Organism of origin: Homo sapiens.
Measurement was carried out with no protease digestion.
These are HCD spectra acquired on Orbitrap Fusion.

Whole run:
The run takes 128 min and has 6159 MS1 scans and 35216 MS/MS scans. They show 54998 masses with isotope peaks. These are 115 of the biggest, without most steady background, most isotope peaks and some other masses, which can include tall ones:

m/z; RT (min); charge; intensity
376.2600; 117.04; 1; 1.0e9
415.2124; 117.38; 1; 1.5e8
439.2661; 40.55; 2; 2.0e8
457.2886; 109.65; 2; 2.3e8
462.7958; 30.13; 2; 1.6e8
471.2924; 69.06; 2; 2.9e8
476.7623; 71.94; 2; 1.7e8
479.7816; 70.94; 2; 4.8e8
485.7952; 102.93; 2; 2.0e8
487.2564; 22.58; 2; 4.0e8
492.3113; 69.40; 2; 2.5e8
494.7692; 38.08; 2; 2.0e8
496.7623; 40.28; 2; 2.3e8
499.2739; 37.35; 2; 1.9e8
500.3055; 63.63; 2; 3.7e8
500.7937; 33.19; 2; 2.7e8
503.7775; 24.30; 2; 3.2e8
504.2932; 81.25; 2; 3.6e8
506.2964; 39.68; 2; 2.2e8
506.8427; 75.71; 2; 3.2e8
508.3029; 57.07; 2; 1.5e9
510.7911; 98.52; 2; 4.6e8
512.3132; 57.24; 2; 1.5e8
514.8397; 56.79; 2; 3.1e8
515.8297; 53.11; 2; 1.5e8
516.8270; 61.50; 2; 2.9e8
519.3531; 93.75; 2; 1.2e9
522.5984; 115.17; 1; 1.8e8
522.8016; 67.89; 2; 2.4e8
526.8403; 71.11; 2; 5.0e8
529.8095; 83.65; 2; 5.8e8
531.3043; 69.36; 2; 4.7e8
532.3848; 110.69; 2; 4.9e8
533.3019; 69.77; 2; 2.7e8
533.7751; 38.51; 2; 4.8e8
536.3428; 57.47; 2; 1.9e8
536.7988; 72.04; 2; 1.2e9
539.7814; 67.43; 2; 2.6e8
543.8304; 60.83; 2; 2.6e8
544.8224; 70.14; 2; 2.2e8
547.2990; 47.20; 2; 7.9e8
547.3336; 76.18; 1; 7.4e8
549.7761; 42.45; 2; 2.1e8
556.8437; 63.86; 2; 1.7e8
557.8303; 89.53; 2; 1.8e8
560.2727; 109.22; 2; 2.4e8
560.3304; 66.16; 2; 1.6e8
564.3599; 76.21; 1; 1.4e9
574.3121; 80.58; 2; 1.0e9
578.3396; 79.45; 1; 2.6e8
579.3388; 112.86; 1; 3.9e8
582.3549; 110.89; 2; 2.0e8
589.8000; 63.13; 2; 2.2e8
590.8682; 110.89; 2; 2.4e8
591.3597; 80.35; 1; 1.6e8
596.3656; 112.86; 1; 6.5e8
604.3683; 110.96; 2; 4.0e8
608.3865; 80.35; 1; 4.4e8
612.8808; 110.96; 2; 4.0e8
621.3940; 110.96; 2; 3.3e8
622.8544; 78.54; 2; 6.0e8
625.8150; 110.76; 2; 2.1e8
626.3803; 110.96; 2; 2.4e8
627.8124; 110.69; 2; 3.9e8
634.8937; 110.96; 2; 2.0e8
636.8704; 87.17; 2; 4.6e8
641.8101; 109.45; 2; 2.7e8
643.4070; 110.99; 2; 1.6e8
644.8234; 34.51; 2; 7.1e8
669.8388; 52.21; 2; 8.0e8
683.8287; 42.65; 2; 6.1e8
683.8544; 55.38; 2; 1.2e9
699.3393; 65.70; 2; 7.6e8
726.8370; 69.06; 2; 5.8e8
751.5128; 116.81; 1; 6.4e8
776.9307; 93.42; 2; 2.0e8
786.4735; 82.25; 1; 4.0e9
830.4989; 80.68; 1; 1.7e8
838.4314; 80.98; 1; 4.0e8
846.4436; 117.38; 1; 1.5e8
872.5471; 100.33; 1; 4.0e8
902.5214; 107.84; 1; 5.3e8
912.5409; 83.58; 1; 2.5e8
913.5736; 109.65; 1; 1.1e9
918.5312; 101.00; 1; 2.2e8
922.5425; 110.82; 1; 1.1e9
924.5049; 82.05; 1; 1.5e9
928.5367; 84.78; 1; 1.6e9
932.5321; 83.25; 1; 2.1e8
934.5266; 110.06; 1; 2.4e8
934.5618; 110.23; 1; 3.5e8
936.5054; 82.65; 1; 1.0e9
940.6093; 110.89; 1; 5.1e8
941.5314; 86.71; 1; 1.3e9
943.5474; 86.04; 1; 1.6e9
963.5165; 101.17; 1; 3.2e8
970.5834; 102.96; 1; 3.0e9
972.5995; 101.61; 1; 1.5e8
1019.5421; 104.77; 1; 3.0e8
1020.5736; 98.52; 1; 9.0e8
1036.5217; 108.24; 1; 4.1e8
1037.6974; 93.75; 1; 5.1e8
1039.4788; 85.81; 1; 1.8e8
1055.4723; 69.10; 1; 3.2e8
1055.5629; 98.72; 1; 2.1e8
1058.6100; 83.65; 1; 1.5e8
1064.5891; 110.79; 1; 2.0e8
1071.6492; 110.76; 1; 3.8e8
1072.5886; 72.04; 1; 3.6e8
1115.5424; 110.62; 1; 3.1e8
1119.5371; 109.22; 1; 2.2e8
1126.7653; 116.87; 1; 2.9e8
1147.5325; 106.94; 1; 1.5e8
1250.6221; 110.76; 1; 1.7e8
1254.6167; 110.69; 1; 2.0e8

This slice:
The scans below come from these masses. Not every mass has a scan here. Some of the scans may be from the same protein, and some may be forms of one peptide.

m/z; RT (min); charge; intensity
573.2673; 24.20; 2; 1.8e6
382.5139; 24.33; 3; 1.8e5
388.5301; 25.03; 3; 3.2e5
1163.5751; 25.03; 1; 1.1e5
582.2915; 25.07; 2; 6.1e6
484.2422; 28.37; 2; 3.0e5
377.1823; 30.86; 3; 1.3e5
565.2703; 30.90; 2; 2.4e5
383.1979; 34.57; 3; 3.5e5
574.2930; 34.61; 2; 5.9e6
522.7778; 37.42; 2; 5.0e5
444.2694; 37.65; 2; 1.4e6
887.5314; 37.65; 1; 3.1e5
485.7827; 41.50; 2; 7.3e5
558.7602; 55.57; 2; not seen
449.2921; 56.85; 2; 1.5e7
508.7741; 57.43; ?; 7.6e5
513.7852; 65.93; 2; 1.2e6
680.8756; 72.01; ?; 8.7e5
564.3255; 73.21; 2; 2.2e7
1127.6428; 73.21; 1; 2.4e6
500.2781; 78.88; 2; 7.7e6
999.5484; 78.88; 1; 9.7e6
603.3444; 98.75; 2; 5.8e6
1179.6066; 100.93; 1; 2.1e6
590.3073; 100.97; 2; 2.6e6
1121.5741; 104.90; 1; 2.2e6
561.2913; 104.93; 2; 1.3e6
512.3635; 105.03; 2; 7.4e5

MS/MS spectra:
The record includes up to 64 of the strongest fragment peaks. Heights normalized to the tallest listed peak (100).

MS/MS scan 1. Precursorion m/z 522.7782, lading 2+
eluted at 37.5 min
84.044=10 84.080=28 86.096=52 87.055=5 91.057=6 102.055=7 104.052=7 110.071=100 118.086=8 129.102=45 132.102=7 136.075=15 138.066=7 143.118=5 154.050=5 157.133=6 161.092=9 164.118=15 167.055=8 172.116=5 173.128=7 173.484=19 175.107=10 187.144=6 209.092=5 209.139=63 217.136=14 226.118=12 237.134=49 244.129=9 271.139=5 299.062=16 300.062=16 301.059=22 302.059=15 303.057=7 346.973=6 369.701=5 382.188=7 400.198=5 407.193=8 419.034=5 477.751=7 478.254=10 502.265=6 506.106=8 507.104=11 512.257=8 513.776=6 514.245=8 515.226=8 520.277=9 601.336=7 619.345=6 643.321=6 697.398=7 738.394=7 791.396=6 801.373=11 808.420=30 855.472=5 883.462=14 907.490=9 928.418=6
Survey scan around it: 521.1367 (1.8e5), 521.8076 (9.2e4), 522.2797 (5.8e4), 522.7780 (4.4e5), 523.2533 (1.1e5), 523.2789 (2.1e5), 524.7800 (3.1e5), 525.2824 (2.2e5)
Shortlist:
* HVYDKINGV, probability 0.99
Marked peaks: 118.086 -> y1 +V, 175.107 -> y2 +G, 808.420 -> y7, 907.490 -> y8 +V, 237.134 -> b2 +HV, 400.198 -> b3 +Y, 515.226 -> b4 +D, 643.321 -> b5 +K, 271.139 -> y3-H2O, 791.396 -> y7-NH3, 382.188 -> b3-H2O, 738.394 -> b6-H2O, 369.701 -> b6-H2O++, 209.139 -> a2, 513.776 -> prec-H2O++, 244.129 -> internal DK, 407.193 -> internal YDK, 520.277 -> internal YDKI, 84.080 -> immonium K-NH3, 86.096 -> immonium L/I, 87.055 -> immonium N, 110.071 -> immonium H, 136.075 -> immonium Y

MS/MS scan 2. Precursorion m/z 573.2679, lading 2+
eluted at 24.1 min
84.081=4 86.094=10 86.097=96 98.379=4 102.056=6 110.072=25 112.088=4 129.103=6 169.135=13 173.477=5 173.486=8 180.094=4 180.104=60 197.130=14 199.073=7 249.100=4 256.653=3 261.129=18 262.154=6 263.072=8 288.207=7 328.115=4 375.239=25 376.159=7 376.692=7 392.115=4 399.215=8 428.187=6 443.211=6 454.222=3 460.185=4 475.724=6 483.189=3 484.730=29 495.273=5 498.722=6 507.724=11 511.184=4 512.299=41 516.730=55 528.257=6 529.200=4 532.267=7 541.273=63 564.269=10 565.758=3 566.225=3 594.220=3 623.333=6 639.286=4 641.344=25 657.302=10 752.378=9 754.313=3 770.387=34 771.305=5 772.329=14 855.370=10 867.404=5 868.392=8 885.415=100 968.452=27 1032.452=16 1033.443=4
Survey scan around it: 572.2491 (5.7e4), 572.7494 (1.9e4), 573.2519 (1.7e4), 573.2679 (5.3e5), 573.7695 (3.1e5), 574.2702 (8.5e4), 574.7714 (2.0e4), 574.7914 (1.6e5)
Shortlist:
* IM(+15.99)DEEHSRL, probability 0.99
Marked peaks: 288.207 -> y2 +RL, 375.239 -> y3 +S, 512.299 -> y4 +H, 256.653 -> y4++, 641.344 -> y5 +E, 770.387 -> y6 +E, 885.415 -> y7 +D, 443.211 -> y7++, 1032.452 -> y8 +M(+15.99), 516.730 -> y8++, 261.129 -> b2 +IM(+15.99), 376.159 -> b3 +D, 771.305 -> b6 +EEH, 507.724 -> b8++ +SR, 495.273 -> y4-NH3, 623.333 -> y5-H2O, 752.378 -> y6-H2O, 376.692 -> y6-H2O++, 867.404 -> y7-H2O, 868.392 -> y7-NH3, 968.452 -> y8-CH4SO, 484.730 -> y8-CH4SO++, 197.130 -> b2-CH4SO, 498.722 -> b8-H2O++, 541.273 -> prec-CH4SO++, 564.269 -> prec-H2O++, 263.072 -> internal M(+15.99)D, 392.115 -> internal M(+15.99)DE, 483.189 -> internal EEHS, 511.184 -> internal DEEH, 86.097 -> immonium L/I, 102.056 -> immonium E, 110.072 -> immonium H, 112.088 -> immonium R-NH3

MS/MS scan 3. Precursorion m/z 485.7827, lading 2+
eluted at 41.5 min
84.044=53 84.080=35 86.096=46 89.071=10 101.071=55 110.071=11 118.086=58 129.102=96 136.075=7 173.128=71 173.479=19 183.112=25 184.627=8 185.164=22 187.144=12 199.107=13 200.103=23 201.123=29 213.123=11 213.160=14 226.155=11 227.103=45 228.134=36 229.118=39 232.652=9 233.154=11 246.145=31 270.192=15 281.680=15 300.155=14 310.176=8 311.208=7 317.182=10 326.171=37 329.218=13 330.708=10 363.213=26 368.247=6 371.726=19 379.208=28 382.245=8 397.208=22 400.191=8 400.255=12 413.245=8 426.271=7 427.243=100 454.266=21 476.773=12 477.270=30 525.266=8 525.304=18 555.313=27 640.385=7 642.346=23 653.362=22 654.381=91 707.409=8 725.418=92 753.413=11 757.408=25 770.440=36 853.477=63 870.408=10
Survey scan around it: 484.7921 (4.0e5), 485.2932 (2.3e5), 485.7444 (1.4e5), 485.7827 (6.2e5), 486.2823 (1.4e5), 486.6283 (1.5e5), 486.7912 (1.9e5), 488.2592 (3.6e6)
Shortlist:
* SLKPEVAQV, probability 0.99
Marked peaks: 118.086 -> y1 +V, 246.145 -> y2 +Q, 317.182 -> y3 +A, 642.346 -> y6 +PEV, 770.440 -> y7 +K, 201.123 -> b2 +SL, 329.218 -> b3 +K, 426.271 -> b4 +P, 555.313 -> b5 +E, 654.381 -> b6 +V, 725.418 -> b7 +A, 363.213 -> b7++, 853.477 -> b8 +Q, 427.243 -> b8++, 228.134 -> y2-H2O, 229.118 -> y2-NH3, 300.155 -> y3-NH3, 753.413 -> y7-NH3, 183.112 -> b2-H2O, 311.208 -> b3-H2O, 707.409 -> b7-H2O, 173.128 -> a2, 476.773 -> prec-H2O++, 477.270 -> prec-NH3++, 199.107 -> internal PE-CO, 200.103 -> internal AQ, 226.155 -> internal KP, 227.103 -> internal PE, 326.171 -> internal PEV, 397.208 -> internal PEVA, 454.266 -> internal KPEV, 525.266 -> internal PEVAQ, 84.044 -> immonium E-H2O, 84.080 -> immonium K-NH3, 86.096 -> immonium L/I, 101.071 -> immonium Q

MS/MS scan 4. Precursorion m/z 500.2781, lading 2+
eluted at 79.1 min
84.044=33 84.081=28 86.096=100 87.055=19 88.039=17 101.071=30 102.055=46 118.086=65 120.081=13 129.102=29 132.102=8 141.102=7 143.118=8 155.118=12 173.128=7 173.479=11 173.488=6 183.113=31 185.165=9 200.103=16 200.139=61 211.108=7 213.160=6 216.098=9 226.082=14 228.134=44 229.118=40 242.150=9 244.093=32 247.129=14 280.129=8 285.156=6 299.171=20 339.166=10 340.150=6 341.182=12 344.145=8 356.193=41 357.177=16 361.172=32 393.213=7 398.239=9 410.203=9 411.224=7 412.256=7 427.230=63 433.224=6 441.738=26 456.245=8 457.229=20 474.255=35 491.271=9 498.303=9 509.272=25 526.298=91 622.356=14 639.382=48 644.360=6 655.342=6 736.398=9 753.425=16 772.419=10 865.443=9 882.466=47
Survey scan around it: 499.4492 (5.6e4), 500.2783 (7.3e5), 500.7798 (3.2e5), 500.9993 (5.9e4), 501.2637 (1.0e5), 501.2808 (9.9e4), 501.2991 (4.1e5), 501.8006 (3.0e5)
Shortlist:
* NLQAVINEV, probability 0.99
Marked peaks: 118.086 -> y1 +V, 247.129 -> y2 +E, 361.172 -> y3 +N, 474.255 -> y4 +I, 644.360 -> y6 +AV, 772.419 -> y7 +Q, 228.134 -> b2 +NL, 356.193 -> b3 +Q, 427.230 -> b4 +A, 526.298 -> b5 +V, 639.382 -> b6 +I, 753.425 -> b7 +N, 882.466 -> b8 +E, 229.118 -> y2-H2O, 344.145 -> y3-NH3, 456.245 -> y4-H2O, 457.229 -> y4-NH3, 211.108 -> b2-NH3, 339.166 -> b3-NH3, 410.203 -> b4-NH3, 509.272 -> b5-NH3, 622.356 -> b6-NH3, 736.398 -> b7-NH3, 865.443 -> b8-NH3, 87.055 -> a1, 200.139 -> a2, 498.303 -> a5, 491.271 -> prec-H2O++, 185.165 -> internal VI-CO, 200.103 -> internal QA, 213.160 -> internal VI, 216.098 -> internal NE-CO, 226.082 -> internal NE-H2O, 242.150 -> internal LQ, 244.093 -> internal NE, 299.171 -> internal QAV, 357.177 -> internal INE, 398.239 -> internal AVIN, 412.256 -> internal LQAV, 84.044 -> immonium E-H2O, 86.096 -> immonium L/I, 101.071 -> immonium Q, 102.055 -> immonium E

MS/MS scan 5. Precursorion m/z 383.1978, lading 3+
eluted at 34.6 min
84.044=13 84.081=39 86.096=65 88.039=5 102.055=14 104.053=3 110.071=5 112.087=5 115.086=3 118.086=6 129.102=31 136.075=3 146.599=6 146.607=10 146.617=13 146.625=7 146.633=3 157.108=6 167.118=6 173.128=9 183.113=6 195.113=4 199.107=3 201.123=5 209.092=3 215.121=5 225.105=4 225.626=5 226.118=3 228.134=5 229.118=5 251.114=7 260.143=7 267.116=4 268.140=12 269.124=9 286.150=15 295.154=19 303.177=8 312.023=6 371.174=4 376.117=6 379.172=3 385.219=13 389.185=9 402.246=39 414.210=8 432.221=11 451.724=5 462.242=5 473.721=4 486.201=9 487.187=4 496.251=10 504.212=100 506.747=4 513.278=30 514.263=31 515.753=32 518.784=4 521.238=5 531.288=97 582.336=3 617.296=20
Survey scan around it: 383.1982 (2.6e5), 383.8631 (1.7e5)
Shortlist:
* KMEDIERQV, probability 0.99
Marked peaks: 118.086 -> y1 +V, 402.246 -> y3 +RQ, 531.288 -> y4 +E, 260.143 -> b2 +KM, 389.185 -> b3 +E, 504.212 -> b4 +D, 617.296 -> b5 +I, 451.724 -> b7++ +ER, 515.753 -> b8++ +Q, 228.134 -> y2-H2O, 229.118 -> y2-NH3, 385.219 -> y3-NH3, 513.278 -> y4-H2O, 514.263 -> y4-NH3, 371.174 -> b3-H2O, 486.201 -> b4-H2O, 487.187 -> b4-NH3, 506.747 -> b8-H2O++, 268.140 -> internal ER-H2O, 286.150 -> internal ER, 376.117 -> internal MED, 414.210 -> internal ERQ, 84.044 -> immonium E-H2O, 84.081 -> immonium K-NH3, 86.096 -> immonium L/I, 88.039 -> immonium D, 102.055 -> immonium E, 104.053 -> immonium M, 112.087 -> immonium R-NH3

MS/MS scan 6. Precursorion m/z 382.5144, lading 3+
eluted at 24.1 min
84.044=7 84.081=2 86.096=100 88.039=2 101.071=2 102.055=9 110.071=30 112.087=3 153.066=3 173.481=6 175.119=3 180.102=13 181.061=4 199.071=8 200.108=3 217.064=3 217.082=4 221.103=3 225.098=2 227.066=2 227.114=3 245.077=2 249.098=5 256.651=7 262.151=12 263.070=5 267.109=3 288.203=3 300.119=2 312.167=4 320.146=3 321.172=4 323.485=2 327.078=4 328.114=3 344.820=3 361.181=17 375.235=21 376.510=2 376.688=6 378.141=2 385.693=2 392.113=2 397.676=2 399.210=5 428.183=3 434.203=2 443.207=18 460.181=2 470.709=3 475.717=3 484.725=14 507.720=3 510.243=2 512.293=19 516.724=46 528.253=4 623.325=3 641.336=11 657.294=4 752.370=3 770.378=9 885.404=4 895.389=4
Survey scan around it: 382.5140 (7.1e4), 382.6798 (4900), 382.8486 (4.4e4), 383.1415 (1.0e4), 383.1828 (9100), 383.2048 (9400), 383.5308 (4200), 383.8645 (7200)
The same neutral mass as scan 2, at another charge and at about the same time. Recurring here: that scan's y3, y4, y4++, y5, y6, y7, y7++ and y8++.
Shortlist:
* IM(+15.99)DEEHSRL, probability 0.99
Marked peaks: 288.203 -> y2 +RL, 375.235 -> y3 +S, 512.293 -> y4 +H, 256.651 -> y4++, 641.336 -> y5 +E, 321.172 -> y5++, 770.378 -> y6 +E, 385.693 -> y6++, 885.404 -> y7 +D, 443.207 -> y7++, 516.724 -> y8++ +M(+15.99), 344.820 -> y8+++, 507.720 -> b8++, 623.325 -> y5-H2O, 312.167 -> y5-H2O++, 752.370 -> y6-H2O, 376.688 -> y6-H2O++, 434.203 -> y7-H2O++, 484.725 -> y8-CH4SO++, 361.181 -> prec-CH4SO+++, 376.510 -> prec-H2O+++, 217.082 -> internal DE-CO, 225.098 -> internal HS, 227.066 -> internal DE-H2O, 245.077 -> internal DE, 249.098 -> internal EH-H2O, 263.070 -> internal M(+15.99)D, 267.109 -> internal EH, 392.113 -> internal M(+15.99)DE, 510.243 -> internal EHSR, 84.044 -> immonium E-H2O, 86.096 -> immonium L/I, 88.039 -> immonium D, 102.055 -> immonium E, 110.071 -> immonium H, 112.087 -> immonium R-NH3

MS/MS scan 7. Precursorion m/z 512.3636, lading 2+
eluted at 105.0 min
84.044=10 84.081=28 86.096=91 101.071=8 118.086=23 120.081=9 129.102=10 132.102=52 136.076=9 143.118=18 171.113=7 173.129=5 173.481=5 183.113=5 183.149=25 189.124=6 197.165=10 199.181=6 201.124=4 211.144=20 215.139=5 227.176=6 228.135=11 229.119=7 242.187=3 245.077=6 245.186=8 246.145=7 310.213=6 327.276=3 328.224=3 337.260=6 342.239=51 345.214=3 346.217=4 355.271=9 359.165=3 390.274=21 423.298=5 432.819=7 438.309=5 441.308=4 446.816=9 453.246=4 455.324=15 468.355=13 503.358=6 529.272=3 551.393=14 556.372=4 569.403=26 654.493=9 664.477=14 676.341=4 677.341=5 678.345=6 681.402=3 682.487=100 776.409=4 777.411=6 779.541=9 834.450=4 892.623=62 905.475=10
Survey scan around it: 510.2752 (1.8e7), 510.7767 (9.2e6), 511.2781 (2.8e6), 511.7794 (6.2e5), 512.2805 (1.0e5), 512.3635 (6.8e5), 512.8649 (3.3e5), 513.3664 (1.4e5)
Shortlist:
* KLLLTLPLL, probability 0.99
Marked peaks: 132.102 -> y1 +L, 245.186 -> y2 +L, 342.239 -> y3 +P, 455.324 -> y4 +L, 556.372 -> y5 +T, 242.187 -> b2 +KL, 355.271 -> b3 +L, 468.355 -> b4 +L, 569.403 -> b5 +T, 682.487 -> b6 +L, 779.541 -> b7 +P, 390.274 -> b7++, 892.623 -> b8 +L, 446.816 -> b8++, 227.176 -> y2-H2O, 337.260 -> b3-H2O, 551.393 -> b5-H2O, 664.477 -> b6-H2O, 327.276 -> a3, 654.493 -> a6, 503.358 -> prec-H2O++, 183.149 -> internal LP-CO, 211.144 -> internal LP, 215.139 -> internal LT, 310.213 -> internal LLT-H2O, 328.224 -> internal LLT, 441.308 -> internal LLLT, 84.081 -> immonium K-NH3, 86.096 -> immonium L/I

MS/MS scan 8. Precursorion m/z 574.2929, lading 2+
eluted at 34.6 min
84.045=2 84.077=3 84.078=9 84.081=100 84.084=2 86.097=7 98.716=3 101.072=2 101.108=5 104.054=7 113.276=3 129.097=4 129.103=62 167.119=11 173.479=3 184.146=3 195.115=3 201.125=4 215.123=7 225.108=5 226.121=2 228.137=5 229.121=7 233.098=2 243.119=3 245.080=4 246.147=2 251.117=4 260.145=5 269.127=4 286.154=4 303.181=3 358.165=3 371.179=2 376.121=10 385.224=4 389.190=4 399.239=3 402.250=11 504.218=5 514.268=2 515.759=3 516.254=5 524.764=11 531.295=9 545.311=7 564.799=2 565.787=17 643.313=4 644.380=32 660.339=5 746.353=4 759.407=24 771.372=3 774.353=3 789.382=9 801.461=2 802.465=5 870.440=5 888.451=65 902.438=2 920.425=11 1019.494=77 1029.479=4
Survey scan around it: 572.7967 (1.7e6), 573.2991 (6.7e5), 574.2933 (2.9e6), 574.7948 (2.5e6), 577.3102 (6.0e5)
The same neutral mass as scan 5, in a different charge state and at about the same time. Shared peaks include that scan's b2, b3, b4, b8++, y3 and y4.
Shortlist:
* KMEDIERQV, probability 0.99
Marked peaks: 246.147 -> y2 +QV, 402.250 -> y3 +R, 531.295 -> y4 +E, 644.380 -> y5 +I, 759.407 -> y6 +D, 888.451 -> y7 +E, 1019.494 -> y8 +M, 260.145 -> b2 +KM, 389.190 -> b3 +E, 504.218 -> b4 +D, 746.353 -> b6 +IE, 515.759 -> b8++ +RQ, 228.137 -> y2-H2O, 229.121 -> y2-NH3, 385.224 -> y3-NH3, 514.268 -> y4-NH3, 870.440 -> y7-H2O, 243.119 -> b2-NH3, 371.179 -> b3-H2O, 101.108 -> a1, 565.787 -> prec-NH3++, 245.080 -> internal ED, 286.154 -> internal ER, 358.165 -> internal EDI, 376.121 -> internal MED, 399.239 -> internal IER, 84.045 -> immonium E-H2O, 84.081 -> immonium K-NH3, 86.097 -> immonium L/I, 101.072 -> immonium Q, 104.054 -> immonium M

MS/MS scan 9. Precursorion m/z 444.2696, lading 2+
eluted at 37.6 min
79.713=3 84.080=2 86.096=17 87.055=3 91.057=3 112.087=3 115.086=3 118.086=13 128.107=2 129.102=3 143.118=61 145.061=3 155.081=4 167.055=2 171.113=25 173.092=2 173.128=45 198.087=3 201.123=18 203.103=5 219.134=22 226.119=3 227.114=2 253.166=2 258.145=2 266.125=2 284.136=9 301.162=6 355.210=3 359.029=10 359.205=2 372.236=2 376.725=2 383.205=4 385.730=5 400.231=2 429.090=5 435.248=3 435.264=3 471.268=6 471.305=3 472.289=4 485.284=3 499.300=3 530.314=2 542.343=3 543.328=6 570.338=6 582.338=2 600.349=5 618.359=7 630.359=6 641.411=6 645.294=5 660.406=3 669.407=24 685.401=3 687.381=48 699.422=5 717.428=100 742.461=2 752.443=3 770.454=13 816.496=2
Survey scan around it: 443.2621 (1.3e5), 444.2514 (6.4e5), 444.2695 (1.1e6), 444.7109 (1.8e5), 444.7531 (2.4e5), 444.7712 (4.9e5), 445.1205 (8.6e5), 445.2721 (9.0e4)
Shortlist:
* AVGSRVVTV, probability 0.99
Marked peaks: 118.086 -> y1 +V, 219.134 -> y2 +T, 660.406 -> y6, 717.428 -> y7 +G, 816.496 -> y8 +V, 171.113 -> b2 +AV, 471.268 -> b5 +GSR, 570.338 -> b6 +V, 669.407 -> b7 +V, 770.454 -> b8 +T, 385.730 -> b8++, 201.123 -> y2-H2O, 699.422 -> y7-H2O, 752.443 -> b8-H2O, 376.725 -> b8-H2O++, 143.118 -> a2, 542.343 -> a6, 641.411 -> a7, 742.461 -> a8, 435.264 -> prec-H2O++, 145.061 -> internal GS, 301.162 -> internal GSR, 400.231 -> internal VGSR, 112.087 -> immonium R-NH3
Likely interfering peptide: SLGSALRPS (2+), giving 203.103 -> y2, 258.145 -> b3, 359.205 -> y3, 472.289 -> y4, 543.328 -> y5, 630.359 -> y6, 685.401 -> b7, 687.381 -> y7

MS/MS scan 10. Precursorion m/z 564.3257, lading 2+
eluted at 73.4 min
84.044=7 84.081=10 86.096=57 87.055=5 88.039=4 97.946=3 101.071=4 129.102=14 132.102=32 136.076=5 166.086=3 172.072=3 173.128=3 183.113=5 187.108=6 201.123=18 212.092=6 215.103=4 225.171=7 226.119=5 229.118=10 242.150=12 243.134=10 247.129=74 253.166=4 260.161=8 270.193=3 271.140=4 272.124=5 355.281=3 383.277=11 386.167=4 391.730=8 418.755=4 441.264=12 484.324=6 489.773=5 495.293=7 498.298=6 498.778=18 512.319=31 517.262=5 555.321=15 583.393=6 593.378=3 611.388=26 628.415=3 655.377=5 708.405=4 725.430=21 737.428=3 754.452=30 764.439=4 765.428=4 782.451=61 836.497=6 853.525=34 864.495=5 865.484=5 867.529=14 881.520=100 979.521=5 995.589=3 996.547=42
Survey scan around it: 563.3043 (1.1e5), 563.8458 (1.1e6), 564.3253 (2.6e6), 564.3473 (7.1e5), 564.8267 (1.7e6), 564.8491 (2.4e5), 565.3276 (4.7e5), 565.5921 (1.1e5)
Shortlist:
* RLIEVNGVDL, probability 0.99
Marked peaks: 132.102 -> y1 +L, 247.129 -> y2 +D, 517.262 -> y5 +NGV, 270.193 -> b2 +RL, 383.277 -> b3 +I, 512.319 -> b4 +E, 611.388 -> b5 +V, 725.430 -> b6 +N, 782.451 -> b7 +G, 391.730 -> b7++, 881.520 -> b8 +V, 441.264 -> b8++, 996.547 -> b9 +D, 498.778 -> b9++, 229.118 -> y2-H2O, 253.166 -> b2-NH3, 495.293 -> b4-NH3, 593.378 -> b5-H2O, 708.405 -> b6-NH3, 764.439 -> b7-H2O, 765.428 -> b7-NH3, 864.495 -> b8-NH3, 979.521 -> b9-NH3, 489.773 -> b9-H2O++, 355.281 -> a3, 484.324 -> a4, 583.393 -> a5, 754.452 -> a7, 853.525 -> a8, 555.321 -> prec-H2O++, 172.072 -> internal NG, 187.108 -> internal VD-CO, 215.103 -> internal VD, 243.134 -> internal IE, 271.140 -> internal VNG, 272.124 -> internal GVD, 386.167 -> internal NGVD, 84.044 -> immonium E-H2O, 86.096 -> immonium L/I, 87.055 -> immonium N, 88.039 -> immonium D

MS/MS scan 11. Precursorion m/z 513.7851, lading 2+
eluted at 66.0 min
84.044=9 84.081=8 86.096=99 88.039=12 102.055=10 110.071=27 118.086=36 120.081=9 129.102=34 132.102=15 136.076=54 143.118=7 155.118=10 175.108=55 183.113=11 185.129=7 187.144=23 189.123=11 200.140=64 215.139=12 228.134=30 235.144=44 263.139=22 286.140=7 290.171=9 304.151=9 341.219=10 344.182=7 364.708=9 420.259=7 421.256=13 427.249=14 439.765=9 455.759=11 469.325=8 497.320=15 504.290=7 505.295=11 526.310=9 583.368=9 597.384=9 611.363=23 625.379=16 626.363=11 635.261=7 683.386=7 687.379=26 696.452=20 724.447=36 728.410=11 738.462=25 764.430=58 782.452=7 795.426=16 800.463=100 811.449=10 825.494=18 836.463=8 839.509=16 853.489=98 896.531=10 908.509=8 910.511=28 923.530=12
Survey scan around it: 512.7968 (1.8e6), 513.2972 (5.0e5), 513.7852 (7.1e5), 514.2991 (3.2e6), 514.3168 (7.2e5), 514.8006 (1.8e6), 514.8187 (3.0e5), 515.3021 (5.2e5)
Shortlist:
* YVALVHPDL, probability 0.90
Marked peaks: 132.102 -> y1 +L, 344.182 -> y3 +PD, 764.430 -> y7, 263.139 -> b2 +YV, 683.386 -> b6, 235.144 -> a2, 421.256 -> internal ALVH, 86.096 -> immonium L/I, 88.039 -> immonium D, 110.071 -> immonium H, 136.076 -> immonium Y
Likely interfering peptide: NLLRNIEGV (2+), giving 118.086 -> y1, 175.108 -> y2, 228.134 -> b2, 304.151 -> y3, 341.219 -> b3, 497.320 -> b4, 611.363 -> b5, 687.379 -> y6, 724.447 -> b6, 800.463 -> y7, 853.489 -> b7, 910.511 -> b8

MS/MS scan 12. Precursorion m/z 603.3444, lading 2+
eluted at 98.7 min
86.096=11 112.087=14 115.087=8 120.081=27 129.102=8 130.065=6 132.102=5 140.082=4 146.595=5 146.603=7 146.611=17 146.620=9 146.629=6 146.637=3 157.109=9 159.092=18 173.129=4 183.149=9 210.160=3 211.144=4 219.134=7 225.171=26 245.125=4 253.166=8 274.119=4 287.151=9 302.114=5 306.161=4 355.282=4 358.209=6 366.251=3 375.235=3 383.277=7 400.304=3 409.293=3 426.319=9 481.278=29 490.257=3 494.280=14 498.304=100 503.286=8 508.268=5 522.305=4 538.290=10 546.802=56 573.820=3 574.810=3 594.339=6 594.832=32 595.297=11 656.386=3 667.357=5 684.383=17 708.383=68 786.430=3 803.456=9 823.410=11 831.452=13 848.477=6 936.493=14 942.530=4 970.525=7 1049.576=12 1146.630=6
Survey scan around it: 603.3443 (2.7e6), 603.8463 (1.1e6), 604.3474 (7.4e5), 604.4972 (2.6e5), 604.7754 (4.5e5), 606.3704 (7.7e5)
Shortlist:
* RLLDWFRSL, probability 0.99
Marked peaks: 132.102 -> y1 +L, 219.134 -> y2 +S, 375.235 -> y3 +R, 522.305 -> y4 +F, 708.383 -> y5 +W, 823.410 -> y6 +D, 936.493 -> y7 +L, 1049.576 -> y8 +L, 383.277 -> b3 +RLL, 498.304 -> b4 +D, 684.383 -> b5 +W, 831.452 -> b6 +F, 494.280 -> b7++ +R, 358.209 -> y3-NH3, 253.166 -> b2-NH3, 366.251 -> b3-NH3, 481.278 -> b4-NH3, 667.357 -> b5-NH3, 970.525 -> b7-NH3, 355.282 -> a3, 656.386 -> a5, 803.456 -> a6, 594.339 -> prec-H2O++, 594.832 -> prec-NH3++, 274.119 -> internal DW-CO, 302.114 -> internal DW, 490.257 -> internal WFR, 86.096 -> immonium L/I, 112.087 -> immonium R-NH3, 120.081 -> immonium F, 159.092 -> immonium W

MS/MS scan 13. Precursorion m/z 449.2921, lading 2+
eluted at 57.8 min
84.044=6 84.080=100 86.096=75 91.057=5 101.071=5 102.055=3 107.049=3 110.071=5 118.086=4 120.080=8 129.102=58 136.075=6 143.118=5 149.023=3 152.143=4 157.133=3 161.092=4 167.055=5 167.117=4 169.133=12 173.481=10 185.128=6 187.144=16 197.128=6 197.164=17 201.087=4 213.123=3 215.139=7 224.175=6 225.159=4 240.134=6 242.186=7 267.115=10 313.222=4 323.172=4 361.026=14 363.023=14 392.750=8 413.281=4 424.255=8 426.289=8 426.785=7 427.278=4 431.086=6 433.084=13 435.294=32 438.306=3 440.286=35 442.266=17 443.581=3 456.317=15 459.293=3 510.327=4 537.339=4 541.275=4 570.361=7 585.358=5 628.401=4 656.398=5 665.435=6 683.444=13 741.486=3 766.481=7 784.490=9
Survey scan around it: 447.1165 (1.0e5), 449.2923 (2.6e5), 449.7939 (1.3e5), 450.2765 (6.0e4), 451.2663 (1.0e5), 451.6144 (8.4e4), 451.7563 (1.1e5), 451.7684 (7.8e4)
Shortlist:
* KLAEKLPV, probability 0.99
Marked peaks: 118.086 -> y1 +V, 215.139 -> y2 +P, 456.317 -> y4 +KL, 585.358 -> y5 +E, 656.398 -> y6 +A, 242.186 -> b2 +KL, 313.222 -> b3 +A, 442.266 -> b4 +E, 570.361 -> b5 +K, 683.444 -> b6 +L, 197.128 -> y2-H2O, 438.306 -> y4-H2O, 224.175 -> b2-H2O, 225.159 -> b2-NH3, 424.255 -> b4-H2O, 213.123 -> b4-NH3++, 665.435 -> b6-H2O, 440.286 -> prec-H2O++, 84.044 -> immonium E-H2O, 84.080 -> immonium K-NH3, 86.096 -> immonium L/I, 102.055 -> immonium E

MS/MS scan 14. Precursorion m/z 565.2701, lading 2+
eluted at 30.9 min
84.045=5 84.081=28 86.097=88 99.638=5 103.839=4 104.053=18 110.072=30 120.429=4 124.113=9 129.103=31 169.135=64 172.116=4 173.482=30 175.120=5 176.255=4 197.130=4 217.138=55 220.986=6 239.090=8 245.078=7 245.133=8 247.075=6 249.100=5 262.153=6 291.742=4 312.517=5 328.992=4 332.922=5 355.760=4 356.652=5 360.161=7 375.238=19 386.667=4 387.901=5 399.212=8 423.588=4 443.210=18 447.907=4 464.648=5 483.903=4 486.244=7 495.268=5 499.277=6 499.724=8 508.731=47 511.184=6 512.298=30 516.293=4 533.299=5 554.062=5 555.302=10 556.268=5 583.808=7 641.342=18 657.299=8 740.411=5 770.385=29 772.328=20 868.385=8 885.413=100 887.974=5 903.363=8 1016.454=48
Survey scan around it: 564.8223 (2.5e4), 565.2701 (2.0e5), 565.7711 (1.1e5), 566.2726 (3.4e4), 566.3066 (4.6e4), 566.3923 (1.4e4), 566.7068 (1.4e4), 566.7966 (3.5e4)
Compared with scan 2, the neutral mass is about 16.00 Da lighter. The peaks in common include scan 2's y3, y4, y5, y6, y7 and y7++. Shifted by that mass, divided by the ion's charge: that scan's b2 to 245.133, b3 to 360.161, b8++ to 499.724, y8 to 1016.454, y8++ to 508.731.
Shortlist:
* IMDEEHSRL, probability 0.99
Marked peaks: 375.238 -> y3 +SRL, 512.298 -> y4 +H, 641.342 -> y5 +E, 770.385 -> y6 +E, 885.413 -> y7 +D, 443.210 -> y7++, 1016.454 -> y8 +M, 508.731 -> y8++, 245.133 -> b2 +IM, 360.161 -> b3 +D, 499.724 -> b8++, 495.268 -> y4-NH3, 868.385 -> y7-NH3, 217.138 -> a2, 556.268 -> prec-H2O++, 245.078 -> internal DE, 247.075 -> internal MD, 511.184 -> internal DEEH, 84.045 -> immonium E-H2O, 86.097 -> immonium L/I, 104.053 -> immonium M, 110.072 -> immonium H

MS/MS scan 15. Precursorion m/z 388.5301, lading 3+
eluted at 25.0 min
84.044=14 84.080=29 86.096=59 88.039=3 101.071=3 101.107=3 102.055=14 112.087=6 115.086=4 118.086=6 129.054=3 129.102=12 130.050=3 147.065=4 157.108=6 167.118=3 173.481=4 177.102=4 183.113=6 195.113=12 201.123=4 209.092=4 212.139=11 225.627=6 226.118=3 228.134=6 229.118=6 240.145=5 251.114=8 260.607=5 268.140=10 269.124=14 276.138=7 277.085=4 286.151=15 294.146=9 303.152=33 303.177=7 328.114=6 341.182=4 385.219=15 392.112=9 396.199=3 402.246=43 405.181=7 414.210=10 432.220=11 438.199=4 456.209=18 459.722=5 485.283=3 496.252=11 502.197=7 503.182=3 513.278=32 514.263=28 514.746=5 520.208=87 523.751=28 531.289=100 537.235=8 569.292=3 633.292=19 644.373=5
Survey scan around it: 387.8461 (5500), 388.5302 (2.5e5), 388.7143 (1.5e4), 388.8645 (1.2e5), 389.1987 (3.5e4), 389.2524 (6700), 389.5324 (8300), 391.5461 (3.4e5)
Compared with scan 5, the neutral mass is about 16.00 Da heavier. The peaks in common include scan 5's y1, y3 and y4. Moved by the same mass, divided by the ion's charge: that scan's b2 to 276.138, b3 to 405.181, b4 to 520.208, b5 to 633.292, b7++ to 459.722.
Shortlist:
* KM(+15.99)EDIERQV, probability 0.99
Marked peaks: 118.086 -> y1 +V, 402.246 -> y3 +RQ, 531.289 -> y4 +E, 644.373 -> y5 +I, 276.138 -> b2 +KM(+15.99), 405.181 -> b3 +E, 520.208 -> b4 +D, 260.607 -> b4++, 633.292 -> b5 +I, 459.722 -> b7++ +ER, 523.751 -> b8++ +Q, 228.134 -> y2-H2O, 229.118 -> y2-NH3, 385.219 -> y3-NH3, 513.278 -> y4-H2O, 514.263 -> y4-NH3, 212.139 -> b2-CH4SO, 341.182 -> b3-CH4SO, 456.209 -> b4-CH4SO, 502.197 -> b4-H2O, 503.182 -> b4-NH3, 569.292 -> b5-CH4SO, 514.746 -> b8-H2O++, 101.107 -> a1, 268.140 -> internal ER-H2O, 277.085 -> internal M(+15.99)E, 286.151 -> internal ER, 392.112 -> internal M(+15.99)ED, 396.199 -> internal ERQ-H2O, 414.210 -> internal ERQ, 84.044 -> immonium E-H2O, 84.080 -> immonium K-NH3, 86.096 -> immonium L/I, 88.039 -> immonium D, 101.071 -> immonium Q, 102.055 -> immonium E, 112.087 -> immonium R-NH3

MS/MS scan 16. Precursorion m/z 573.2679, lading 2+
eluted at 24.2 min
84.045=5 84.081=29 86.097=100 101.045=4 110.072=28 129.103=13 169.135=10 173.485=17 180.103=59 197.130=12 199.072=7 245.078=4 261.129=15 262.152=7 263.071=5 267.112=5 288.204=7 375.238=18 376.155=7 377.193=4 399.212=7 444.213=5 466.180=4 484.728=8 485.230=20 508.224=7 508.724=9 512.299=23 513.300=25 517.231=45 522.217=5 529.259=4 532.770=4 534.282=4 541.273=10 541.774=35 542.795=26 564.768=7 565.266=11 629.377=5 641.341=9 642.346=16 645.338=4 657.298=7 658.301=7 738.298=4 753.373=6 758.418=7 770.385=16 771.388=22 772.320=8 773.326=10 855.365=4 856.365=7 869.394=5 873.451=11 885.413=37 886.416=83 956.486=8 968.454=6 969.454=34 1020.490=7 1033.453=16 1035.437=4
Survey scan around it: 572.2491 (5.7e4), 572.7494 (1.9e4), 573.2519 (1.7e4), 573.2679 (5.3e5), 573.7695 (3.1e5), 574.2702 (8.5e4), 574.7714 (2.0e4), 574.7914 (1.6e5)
Same precursor as scan 2 and at about the same time. Shared peaks include that scan's b2, b3, y2, y3, y4, y5, y6 and y7.
Shortlist:
* IM(+15.99)DEEHSRL, probability 0.99
Marked peaks: 288.204 -> y2 +RL, 375.238 -> y3 +S, 512.299 -> y4 +H, 641.341 -> y5 +E, 770.385 -> y6 +E, 885.413 -> y7 +D, 261.129 -> b2 +IM(+15.99), 376.155 -> b3 +D, 968.454 -> y8-CH4SO, 197.130 -> b2-CH4SO, 541.273 -> prec-CH4SO++, 84.045 -> immonium E-H2O, 86.097 -> immonium L/I, 110.072 -> immonium H

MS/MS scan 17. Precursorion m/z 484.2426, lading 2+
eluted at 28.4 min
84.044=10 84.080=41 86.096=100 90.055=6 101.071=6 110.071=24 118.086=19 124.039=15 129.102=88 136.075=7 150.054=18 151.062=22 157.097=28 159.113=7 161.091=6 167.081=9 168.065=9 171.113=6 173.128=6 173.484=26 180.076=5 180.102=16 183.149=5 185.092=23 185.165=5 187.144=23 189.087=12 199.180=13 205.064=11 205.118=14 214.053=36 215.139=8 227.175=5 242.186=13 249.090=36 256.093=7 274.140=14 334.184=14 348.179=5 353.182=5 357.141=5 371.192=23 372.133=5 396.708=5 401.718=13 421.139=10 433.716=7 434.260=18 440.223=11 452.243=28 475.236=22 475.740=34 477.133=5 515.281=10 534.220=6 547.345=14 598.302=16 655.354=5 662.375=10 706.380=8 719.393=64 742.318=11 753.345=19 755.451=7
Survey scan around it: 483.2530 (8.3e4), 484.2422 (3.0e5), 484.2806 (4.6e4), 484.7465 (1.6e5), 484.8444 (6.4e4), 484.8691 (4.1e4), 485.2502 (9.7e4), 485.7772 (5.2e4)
Shortlist:
* TM(+15.99)GDIKTSV, probability 0.99
Marked peaks: 118.086 -> y1 +V, 205.118 -> y2 +S, 434.260 -> y4 +KT, 547.345 -> y5 +I, 662.375 -> y6 +D, 719.393 -> y7 +G, 433.716 -> y8++ +M(+15.99), 249.090 -> b2 +TM(+15.99), 421.139 -> b4 +GD, 534.220 -> b5 +I, 401.718 -> y8-CH4SO++, 185.092 -> b2-CH4SO, 357.141 -> b4-CH4SO, 452.243 -> prec-CH4SO++, 475.236 -> prec-H2O++, 84.080 -> immonium K-NH3, 86.096 -> immonium L/I
Likely interfering peptide: ILM(+15.99)HSPPSA (2+), giving 90.055 -> y1, 227.175 -> b2, 274.140 -> y3, 371.192 -> y4, 598.302 -> b5, 742.318 -> y7

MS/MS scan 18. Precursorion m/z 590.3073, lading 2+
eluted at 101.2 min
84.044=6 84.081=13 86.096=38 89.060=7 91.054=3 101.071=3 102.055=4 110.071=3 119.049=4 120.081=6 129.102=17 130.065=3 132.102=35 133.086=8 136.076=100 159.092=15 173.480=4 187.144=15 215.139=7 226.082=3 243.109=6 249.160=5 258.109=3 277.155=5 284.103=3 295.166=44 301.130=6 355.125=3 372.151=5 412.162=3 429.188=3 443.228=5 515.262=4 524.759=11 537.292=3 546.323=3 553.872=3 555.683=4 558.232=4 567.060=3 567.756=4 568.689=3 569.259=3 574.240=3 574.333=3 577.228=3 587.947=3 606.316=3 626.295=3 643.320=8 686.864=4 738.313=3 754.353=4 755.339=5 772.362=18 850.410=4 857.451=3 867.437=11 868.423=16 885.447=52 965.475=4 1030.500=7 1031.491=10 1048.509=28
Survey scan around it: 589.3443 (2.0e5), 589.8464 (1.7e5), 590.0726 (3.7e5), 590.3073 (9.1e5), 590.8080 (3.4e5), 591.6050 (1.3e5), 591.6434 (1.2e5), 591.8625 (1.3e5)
Shortlist:
* TLWNQELYI, probability 0.99
Marked peaks: 132.102 -> y1 +I, 295.166 -> y2 +Y, 537.292 -> y4 +EL, 965.475 -> y7 +WNQ, 215.139 -> b2 +TL, 515.262 -> b4 +WN, 643.320 -> b5 +Q, 772.362 -> b6 +E, 885.447 -> b7 +L, 1048.509 -> b8 +Y, 277.155 -> y2-H2O, 626.295 -> b5-NH3, 754.353 -> b6-H2O, 755.339 -> b6-NH3, 867.437 -> b7-H2O, 868.423 -> b7-NH3, 1030.500 -> b8-H2O, 1031.491 -> b8-NH3, 187.144 -> a2, 857.451 -> a7, 243.109 -> internal NQ, 258.109 -> internal QE, 301.130 -> internal WN, 372.151 -> internal NQE, 429.188 -> internal WNQ, 558.232 -> internal WNQE, 84.044 -> immonium E-H2O, 86.096 -> immonium L/I, 101.071 -> immonium Q, 102.055 -> immonium E, 136.076 -> immonium Y, 159.092 -> immonium W

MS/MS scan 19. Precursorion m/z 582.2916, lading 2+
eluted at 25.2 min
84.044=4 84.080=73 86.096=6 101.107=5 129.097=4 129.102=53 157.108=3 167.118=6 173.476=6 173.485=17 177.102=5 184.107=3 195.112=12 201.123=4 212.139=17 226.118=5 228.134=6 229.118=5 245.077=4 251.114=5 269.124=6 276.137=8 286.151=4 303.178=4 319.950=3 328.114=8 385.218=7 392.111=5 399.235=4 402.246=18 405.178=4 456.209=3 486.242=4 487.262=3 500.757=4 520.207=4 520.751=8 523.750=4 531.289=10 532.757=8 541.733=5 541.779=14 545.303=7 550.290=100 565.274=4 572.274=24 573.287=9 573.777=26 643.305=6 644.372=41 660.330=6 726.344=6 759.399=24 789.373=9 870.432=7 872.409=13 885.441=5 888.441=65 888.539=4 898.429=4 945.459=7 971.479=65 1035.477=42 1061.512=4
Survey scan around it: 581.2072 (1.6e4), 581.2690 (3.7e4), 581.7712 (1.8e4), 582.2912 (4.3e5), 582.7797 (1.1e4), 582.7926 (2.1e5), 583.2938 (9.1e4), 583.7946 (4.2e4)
Same neutral mass as scan 15, at another charge and at about the same time. The peaks in common include scan 15's b2, b3, b4, b8++, y3, y4 and y5.
Shortlist:
* KM(+15.99)EDIERQV, probability 0.99
Marked peaks: 402.246 -> y3 +RQV, 531.289 -> y4 +E, 644.372 -> y5 +I, 759.399 -> y6 +D, 888.441 -> y7 +E, 1035.477 -> y8 +M(+15.99), 276.137 -> b2 +KM(+15.99), 405.178 -> b3 +E, 520.207 -> b4 +D, 523.750 -> b8++, 228.134 -> y2-H2O, 229.118 -> y2-NH3, 385.218 -> y3-NH3, 870.432 -> y7-H2O, 971.479 -> y8-CH4SO, 212.139 -> b2-CH4SO, 456.209 -> b4-CH4SO, 101.107 -> a1, 550.290 -> prec-CH4SO++, 573.287 -> prec-H2O++, 573.777 -> prec-NH3++, 392.111 -> internal M(+15.99)ED, 399.235 -> internal IER, 84.044 -> immonium E-H2O, 84.080 -> immonium K-NH3, 86.096 -> immonium L/I

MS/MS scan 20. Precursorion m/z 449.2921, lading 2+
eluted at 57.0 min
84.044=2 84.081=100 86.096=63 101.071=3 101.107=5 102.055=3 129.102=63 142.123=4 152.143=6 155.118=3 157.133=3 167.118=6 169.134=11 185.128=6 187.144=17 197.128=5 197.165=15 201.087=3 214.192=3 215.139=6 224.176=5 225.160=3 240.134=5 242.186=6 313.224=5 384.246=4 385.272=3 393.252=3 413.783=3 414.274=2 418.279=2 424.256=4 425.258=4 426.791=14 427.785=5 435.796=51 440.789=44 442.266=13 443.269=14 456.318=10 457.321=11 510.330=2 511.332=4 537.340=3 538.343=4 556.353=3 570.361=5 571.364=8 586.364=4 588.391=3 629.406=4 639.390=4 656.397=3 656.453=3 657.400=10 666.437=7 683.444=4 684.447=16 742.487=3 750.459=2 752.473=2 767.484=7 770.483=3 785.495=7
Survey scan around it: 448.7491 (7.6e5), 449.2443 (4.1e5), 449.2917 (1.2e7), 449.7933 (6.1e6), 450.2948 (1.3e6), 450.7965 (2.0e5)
The same precursor as scan 13. Shared peaks include that scan's b2, b3, b4, b5, b6, y2, y4 and y6.
Shortlist:
* KLAEKLPV, probability 0.95
Marked peaks: 215.139 -> y2 +PV, 456.318 -> y4 +KL, 656.397 -> y6 +AE, 242.186 -> b2 +KL, 313.224 -> b3 +A, 442.266 -> b4 +E, 570.361 -> b5 +K, 683.444 -> b6 +L, 197.128 -> y2-H2O, 224.176 -> b2-H2O, 225.160 -> b2-NH3, 424.256 -> b4-H2O, 101.107 -> a1, 214.192 -> a2, 414.274 -> a4, 84.044 -> immonium E-H2O, 84.081 -> immonium K-NH3, 86.096 -> immonium L/I, 102.055 -> immonium E

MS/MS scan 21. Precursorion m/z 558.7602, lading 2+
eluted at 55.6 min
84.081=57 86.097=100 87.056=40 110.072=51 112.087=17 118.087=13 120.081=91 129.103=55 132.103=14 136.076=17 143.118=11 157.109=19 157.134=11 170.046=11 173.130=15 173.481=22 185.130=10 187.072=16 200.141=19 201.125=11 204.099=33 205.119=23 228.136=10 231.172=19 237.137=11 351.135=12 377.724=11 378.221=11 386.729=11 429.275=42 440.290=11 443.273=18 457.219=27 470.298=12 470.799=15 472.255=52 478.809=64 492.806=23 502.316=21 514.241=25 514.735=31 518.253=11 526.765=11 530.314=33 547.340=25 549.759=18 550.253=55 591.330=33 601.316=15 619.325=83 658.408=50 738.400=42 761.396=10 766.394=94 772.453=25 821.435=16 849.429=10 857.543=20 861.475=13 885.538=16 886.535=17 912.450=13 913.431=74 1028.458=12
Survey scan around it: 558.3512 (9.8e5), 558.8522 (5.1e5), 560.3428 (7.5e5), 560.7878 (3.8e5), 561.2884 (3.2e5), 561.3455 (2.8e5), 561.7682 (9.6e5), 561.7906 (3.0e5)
Shortlist:
* RVSEFFM(+15.99)NA, probability 0.99
Marked peaks: 204.099 -> y2 +NA, 351.135 -> y3 +M(+15.99), 472.255 -> b4, 619.325 -> b5 +F, 766.394 -> b6 +F, 913.431 -> b7 +M(+15.99), 457.219 -> b7++, 514.241 -> b8++ +N, 187.072 -> y2-NH3, 601.316 -> b5-H2O, 849.429 -> b7-CH4SO, 591.330 -> a5, 738.400 -> a6, 526.765 -> prec-CH4SO++, 549.759 -> prec-H2O++, 550.253 -> prec-NH3++, 87.056 -> immonium N, 112.087 -> immonium R-NH3, 120.081 -> immonium F
Likely interfering peptide: RPLYKNIVL (2+), giving 132.103 -> y1, 231.172 -> y2, 530.314 -> b4, 658.408 -> b5, 772.453 -> b6, 885.538 -> b7

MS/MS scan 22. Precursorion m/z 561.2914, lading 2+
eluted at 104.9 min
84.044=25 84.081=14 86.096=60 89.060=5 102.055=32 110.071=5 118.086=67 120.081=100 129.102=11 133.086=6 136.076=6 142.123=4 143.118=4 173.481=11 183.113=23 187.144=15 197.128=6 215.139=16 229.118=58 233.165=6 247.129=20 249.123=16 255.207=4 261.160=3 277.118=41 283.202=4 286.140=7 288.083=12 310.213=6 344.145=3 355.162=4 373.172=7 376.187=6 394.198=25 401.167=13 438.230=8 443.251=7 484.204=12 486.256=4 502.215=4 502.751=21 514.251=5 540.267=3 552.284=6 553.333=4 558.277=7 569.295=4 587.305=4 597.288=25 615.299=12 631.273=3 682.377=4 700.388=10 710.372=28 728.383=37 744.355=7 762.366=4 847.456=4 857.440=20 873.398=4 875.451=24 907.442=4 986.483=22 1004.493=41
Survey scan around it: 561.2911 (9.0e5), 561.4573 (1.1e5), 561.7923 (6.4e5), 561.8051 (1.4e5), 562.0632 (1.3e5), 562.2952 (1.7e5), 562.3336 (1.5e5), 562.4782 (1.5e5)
Shortlist:
* LTIDDGIFEV, probability 0.99
Marked peaks: 118.086 -> y1 +V, 247.129 -> y2 +E, 394.198 -> y3 +F, 907.442 -> y8, 215.139 -> b2 +LT, 443.251 -> b4 +ID, 558.277 -> b5 +D, 615.299 -> b6 +G, 728.383 -> b7 +I, 875.451 -> b8 +F, 1004.493 -> b9 +E, 229.118 -> y2-H2O, 376.187 -> y3-H2O, 197.128 -> b2-H2O, 310.213 -> b3-H2O, 540.267 -> b5-H2O, 597.288 -> b6-H2O, 710.372 -> b7-H2O, 857.440 -> b8-H2O, 986.483 -> b9-H2O, 187.144 -> a2, 587.305 -> a6, 700.388 -> a7, 847.456 -> a8, 552.284 -> prec-H2O++, 233.165 -> internal IF-CO, 249.123 -> internal FE-CO, 261.160 -> internal IF, 277.118 -> internal FE, 286.140 -> internal DGI, 288.083 -> internal DDG, 344.145 -> internal IDD, 401.167 -> internal IDDG, 84.044 -> immonium E-H2O, 86.096 -> immonium L/I, 102.055 -> immonium E, 120.081 -> immonium F

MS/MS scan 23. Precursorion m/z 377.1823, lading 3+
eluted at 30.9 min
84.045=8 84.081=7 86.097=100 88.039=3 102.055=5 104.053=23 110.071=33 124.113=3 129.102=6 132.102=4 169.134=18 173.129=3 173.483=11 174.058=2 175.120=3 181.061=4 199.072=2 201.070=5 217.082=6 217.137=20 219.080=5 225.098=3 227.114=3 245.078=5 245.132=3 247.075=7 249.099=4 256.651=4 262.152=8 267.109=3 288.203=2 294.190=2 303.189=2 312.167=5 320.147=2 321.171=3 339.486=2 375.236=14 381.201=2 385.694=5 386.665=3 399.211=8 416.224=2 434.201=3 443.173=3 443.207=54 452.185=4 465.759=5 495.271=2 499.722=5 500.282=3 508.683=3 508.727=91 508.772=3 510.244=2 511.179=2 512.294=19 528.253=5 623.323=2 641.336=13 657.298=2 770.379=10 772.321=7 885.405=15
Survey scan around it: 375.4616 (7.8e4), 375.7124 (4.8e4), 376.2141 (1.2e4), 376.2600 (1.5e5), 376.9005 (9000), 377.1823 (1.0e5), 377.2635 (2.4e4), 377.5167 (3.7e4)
The same neutral mass as scan 14, at another charge and at about the same time. Recurring here: that scan's b8++, y3, y4, y5, y6, y7, y7++ and y8++.
Shortlist:
* IMDEEHSRL, probability 0.99
Marked peaks: 132.102 -> y1 +L, 288.203 -> y2 +R, 375.236 -> y3 +S, 512.294 -> y4 +H, 256.651 -> y4++, 641.336 -> y5 +E, 321.171 -> y5++, 770.379 -> y6 +E, 385.694 -> y6++, 885.405 -> y7 +D, 443.207 -> y7++, 508.727 -> y8++ +M, 339.486 -> y8+++, 245.132 -> b2 +IM, 499.722 -> b8++, 495.271 -> y4-NH3, 623.323 -> y5-H2O, 312.167 -> y5-H2O++, 434.201 -> y7-H2O++, 217.137 -> a2, 217.082 -> internal DE-CO, 219.080 -> internal MD-CO, 225.098 -> internal HS, 245.078 -> internal DE, 247.075 -> internal MD, 249.099 -> internal EH-H2O, 267.109 -> internal EH, 381.201 -> internal HSR, 510.244 -> internal EHSR, 511.179 -> internal DEEH, 84.045 -> immonium E-H2O, 86.097 -> immonium L/I, 88.039 -> immonium D, 102.055 -> immonium E, 104.053 -> immonium M, 110.071 -> immonium H

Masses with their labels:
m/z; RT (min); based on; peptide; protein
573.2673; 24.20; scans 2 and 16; IM(+15.99)DEEHSRL; ESRRB
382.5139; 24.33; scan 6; IM(+15.99)DEEHSRL; ESRRB
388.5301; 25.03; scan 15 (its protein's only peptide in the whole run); KM(+15.99)EDIERQV; SMC3 (rests on one peptide)
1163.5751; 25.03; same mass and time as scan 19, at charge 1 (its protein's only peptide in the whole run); KM(+15.99)EDIERQV; SMC3 (rests on one peptide)
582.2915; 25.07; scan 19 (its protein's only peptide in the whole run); KM(+15.99)EDIERQV; SMC3 (rests on one peptide)
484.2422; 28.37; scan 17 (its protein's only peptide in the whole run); TM(+15.99)GDIKTSV; KATNB1 (rests on one peptide)
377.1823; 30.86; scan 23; IMDEEHSRL; ESRRB
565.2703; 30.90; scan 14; IMDEEHSRL; ESRRB
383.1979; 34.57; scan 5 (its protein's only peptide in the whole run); KMEDIERQV; SMC3 (rests on one peptide)
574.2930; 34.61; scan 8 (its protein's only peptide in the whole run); KMEDIERQV; SMC3 (rests on one peptide)
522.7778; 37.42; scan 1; HVYDKINGV; BBS5
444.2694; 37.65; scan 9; AVGSRVVTV; GPKOW
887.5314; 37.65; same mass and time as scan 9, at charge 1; AVGSRVVTV; GPKOW
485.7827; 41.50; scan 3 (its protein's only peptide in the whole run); SLKPEVAQV; POFUT1 (rests on one peptide)
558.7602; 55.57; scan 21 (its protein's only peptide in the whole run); RVSEFFM(+15.99)NA; ING3 (rests on one peptide)
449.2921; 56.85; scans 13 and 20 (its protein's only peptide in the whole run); KLAEKLPV; EGR3 (rests on one peptide)
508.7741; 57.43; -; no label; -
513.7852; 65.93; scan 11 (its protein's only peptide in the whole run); YVALVHPDL; EIF6 (rests on one peptide)
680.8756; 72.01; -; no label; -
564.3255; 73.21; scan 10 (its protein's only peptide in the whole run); RLIEVNGVDL; PARD3 (rests on one peptide)
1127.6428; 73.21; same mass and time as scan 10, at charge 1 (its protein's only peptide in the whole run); RLIEVNGVDL; PARD3 (rests on one peptide)
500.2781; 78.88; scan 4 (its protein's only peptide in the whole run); NLQAVINEV; MRPL1 (rests on one peptide)
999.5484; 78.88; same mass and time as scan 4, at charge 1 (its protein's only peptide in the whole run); NLQAVINEV; MRPL1 (rests on one peptide)
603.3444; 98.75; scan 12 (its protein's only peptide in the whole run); RLLDWFRSL; ARL8B (rests on one peptide)
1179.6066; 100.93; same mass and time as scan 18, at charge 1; TLWNQELYI; GPKOW
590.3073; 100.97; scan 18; TLWNQELYI; GPKOW
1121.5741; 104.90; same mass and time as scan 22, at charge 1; LTIDDGIFEV; HSPA1A (or a close relative)
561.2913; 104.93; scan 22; LTIDDGIFEV; HSPA1A (or a close relative)
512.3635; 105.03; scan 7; KLLLTLPLL; ESRRB

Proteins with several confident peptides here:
- Scans 2, 6, 7, 14, 16 and 23: 2 peptides of Steroid hormone receptor ERR2 (ESRRB, O95718). These scans cover residues 306-314 and 391-399 of its 433 residues.
- Scans 9 and 18: 2 peptides of G-patch domain and KOW motifs-containing protein (GPKOW, Q92917). These scans cover residues 276-284 and 316-324 of its 476 residues.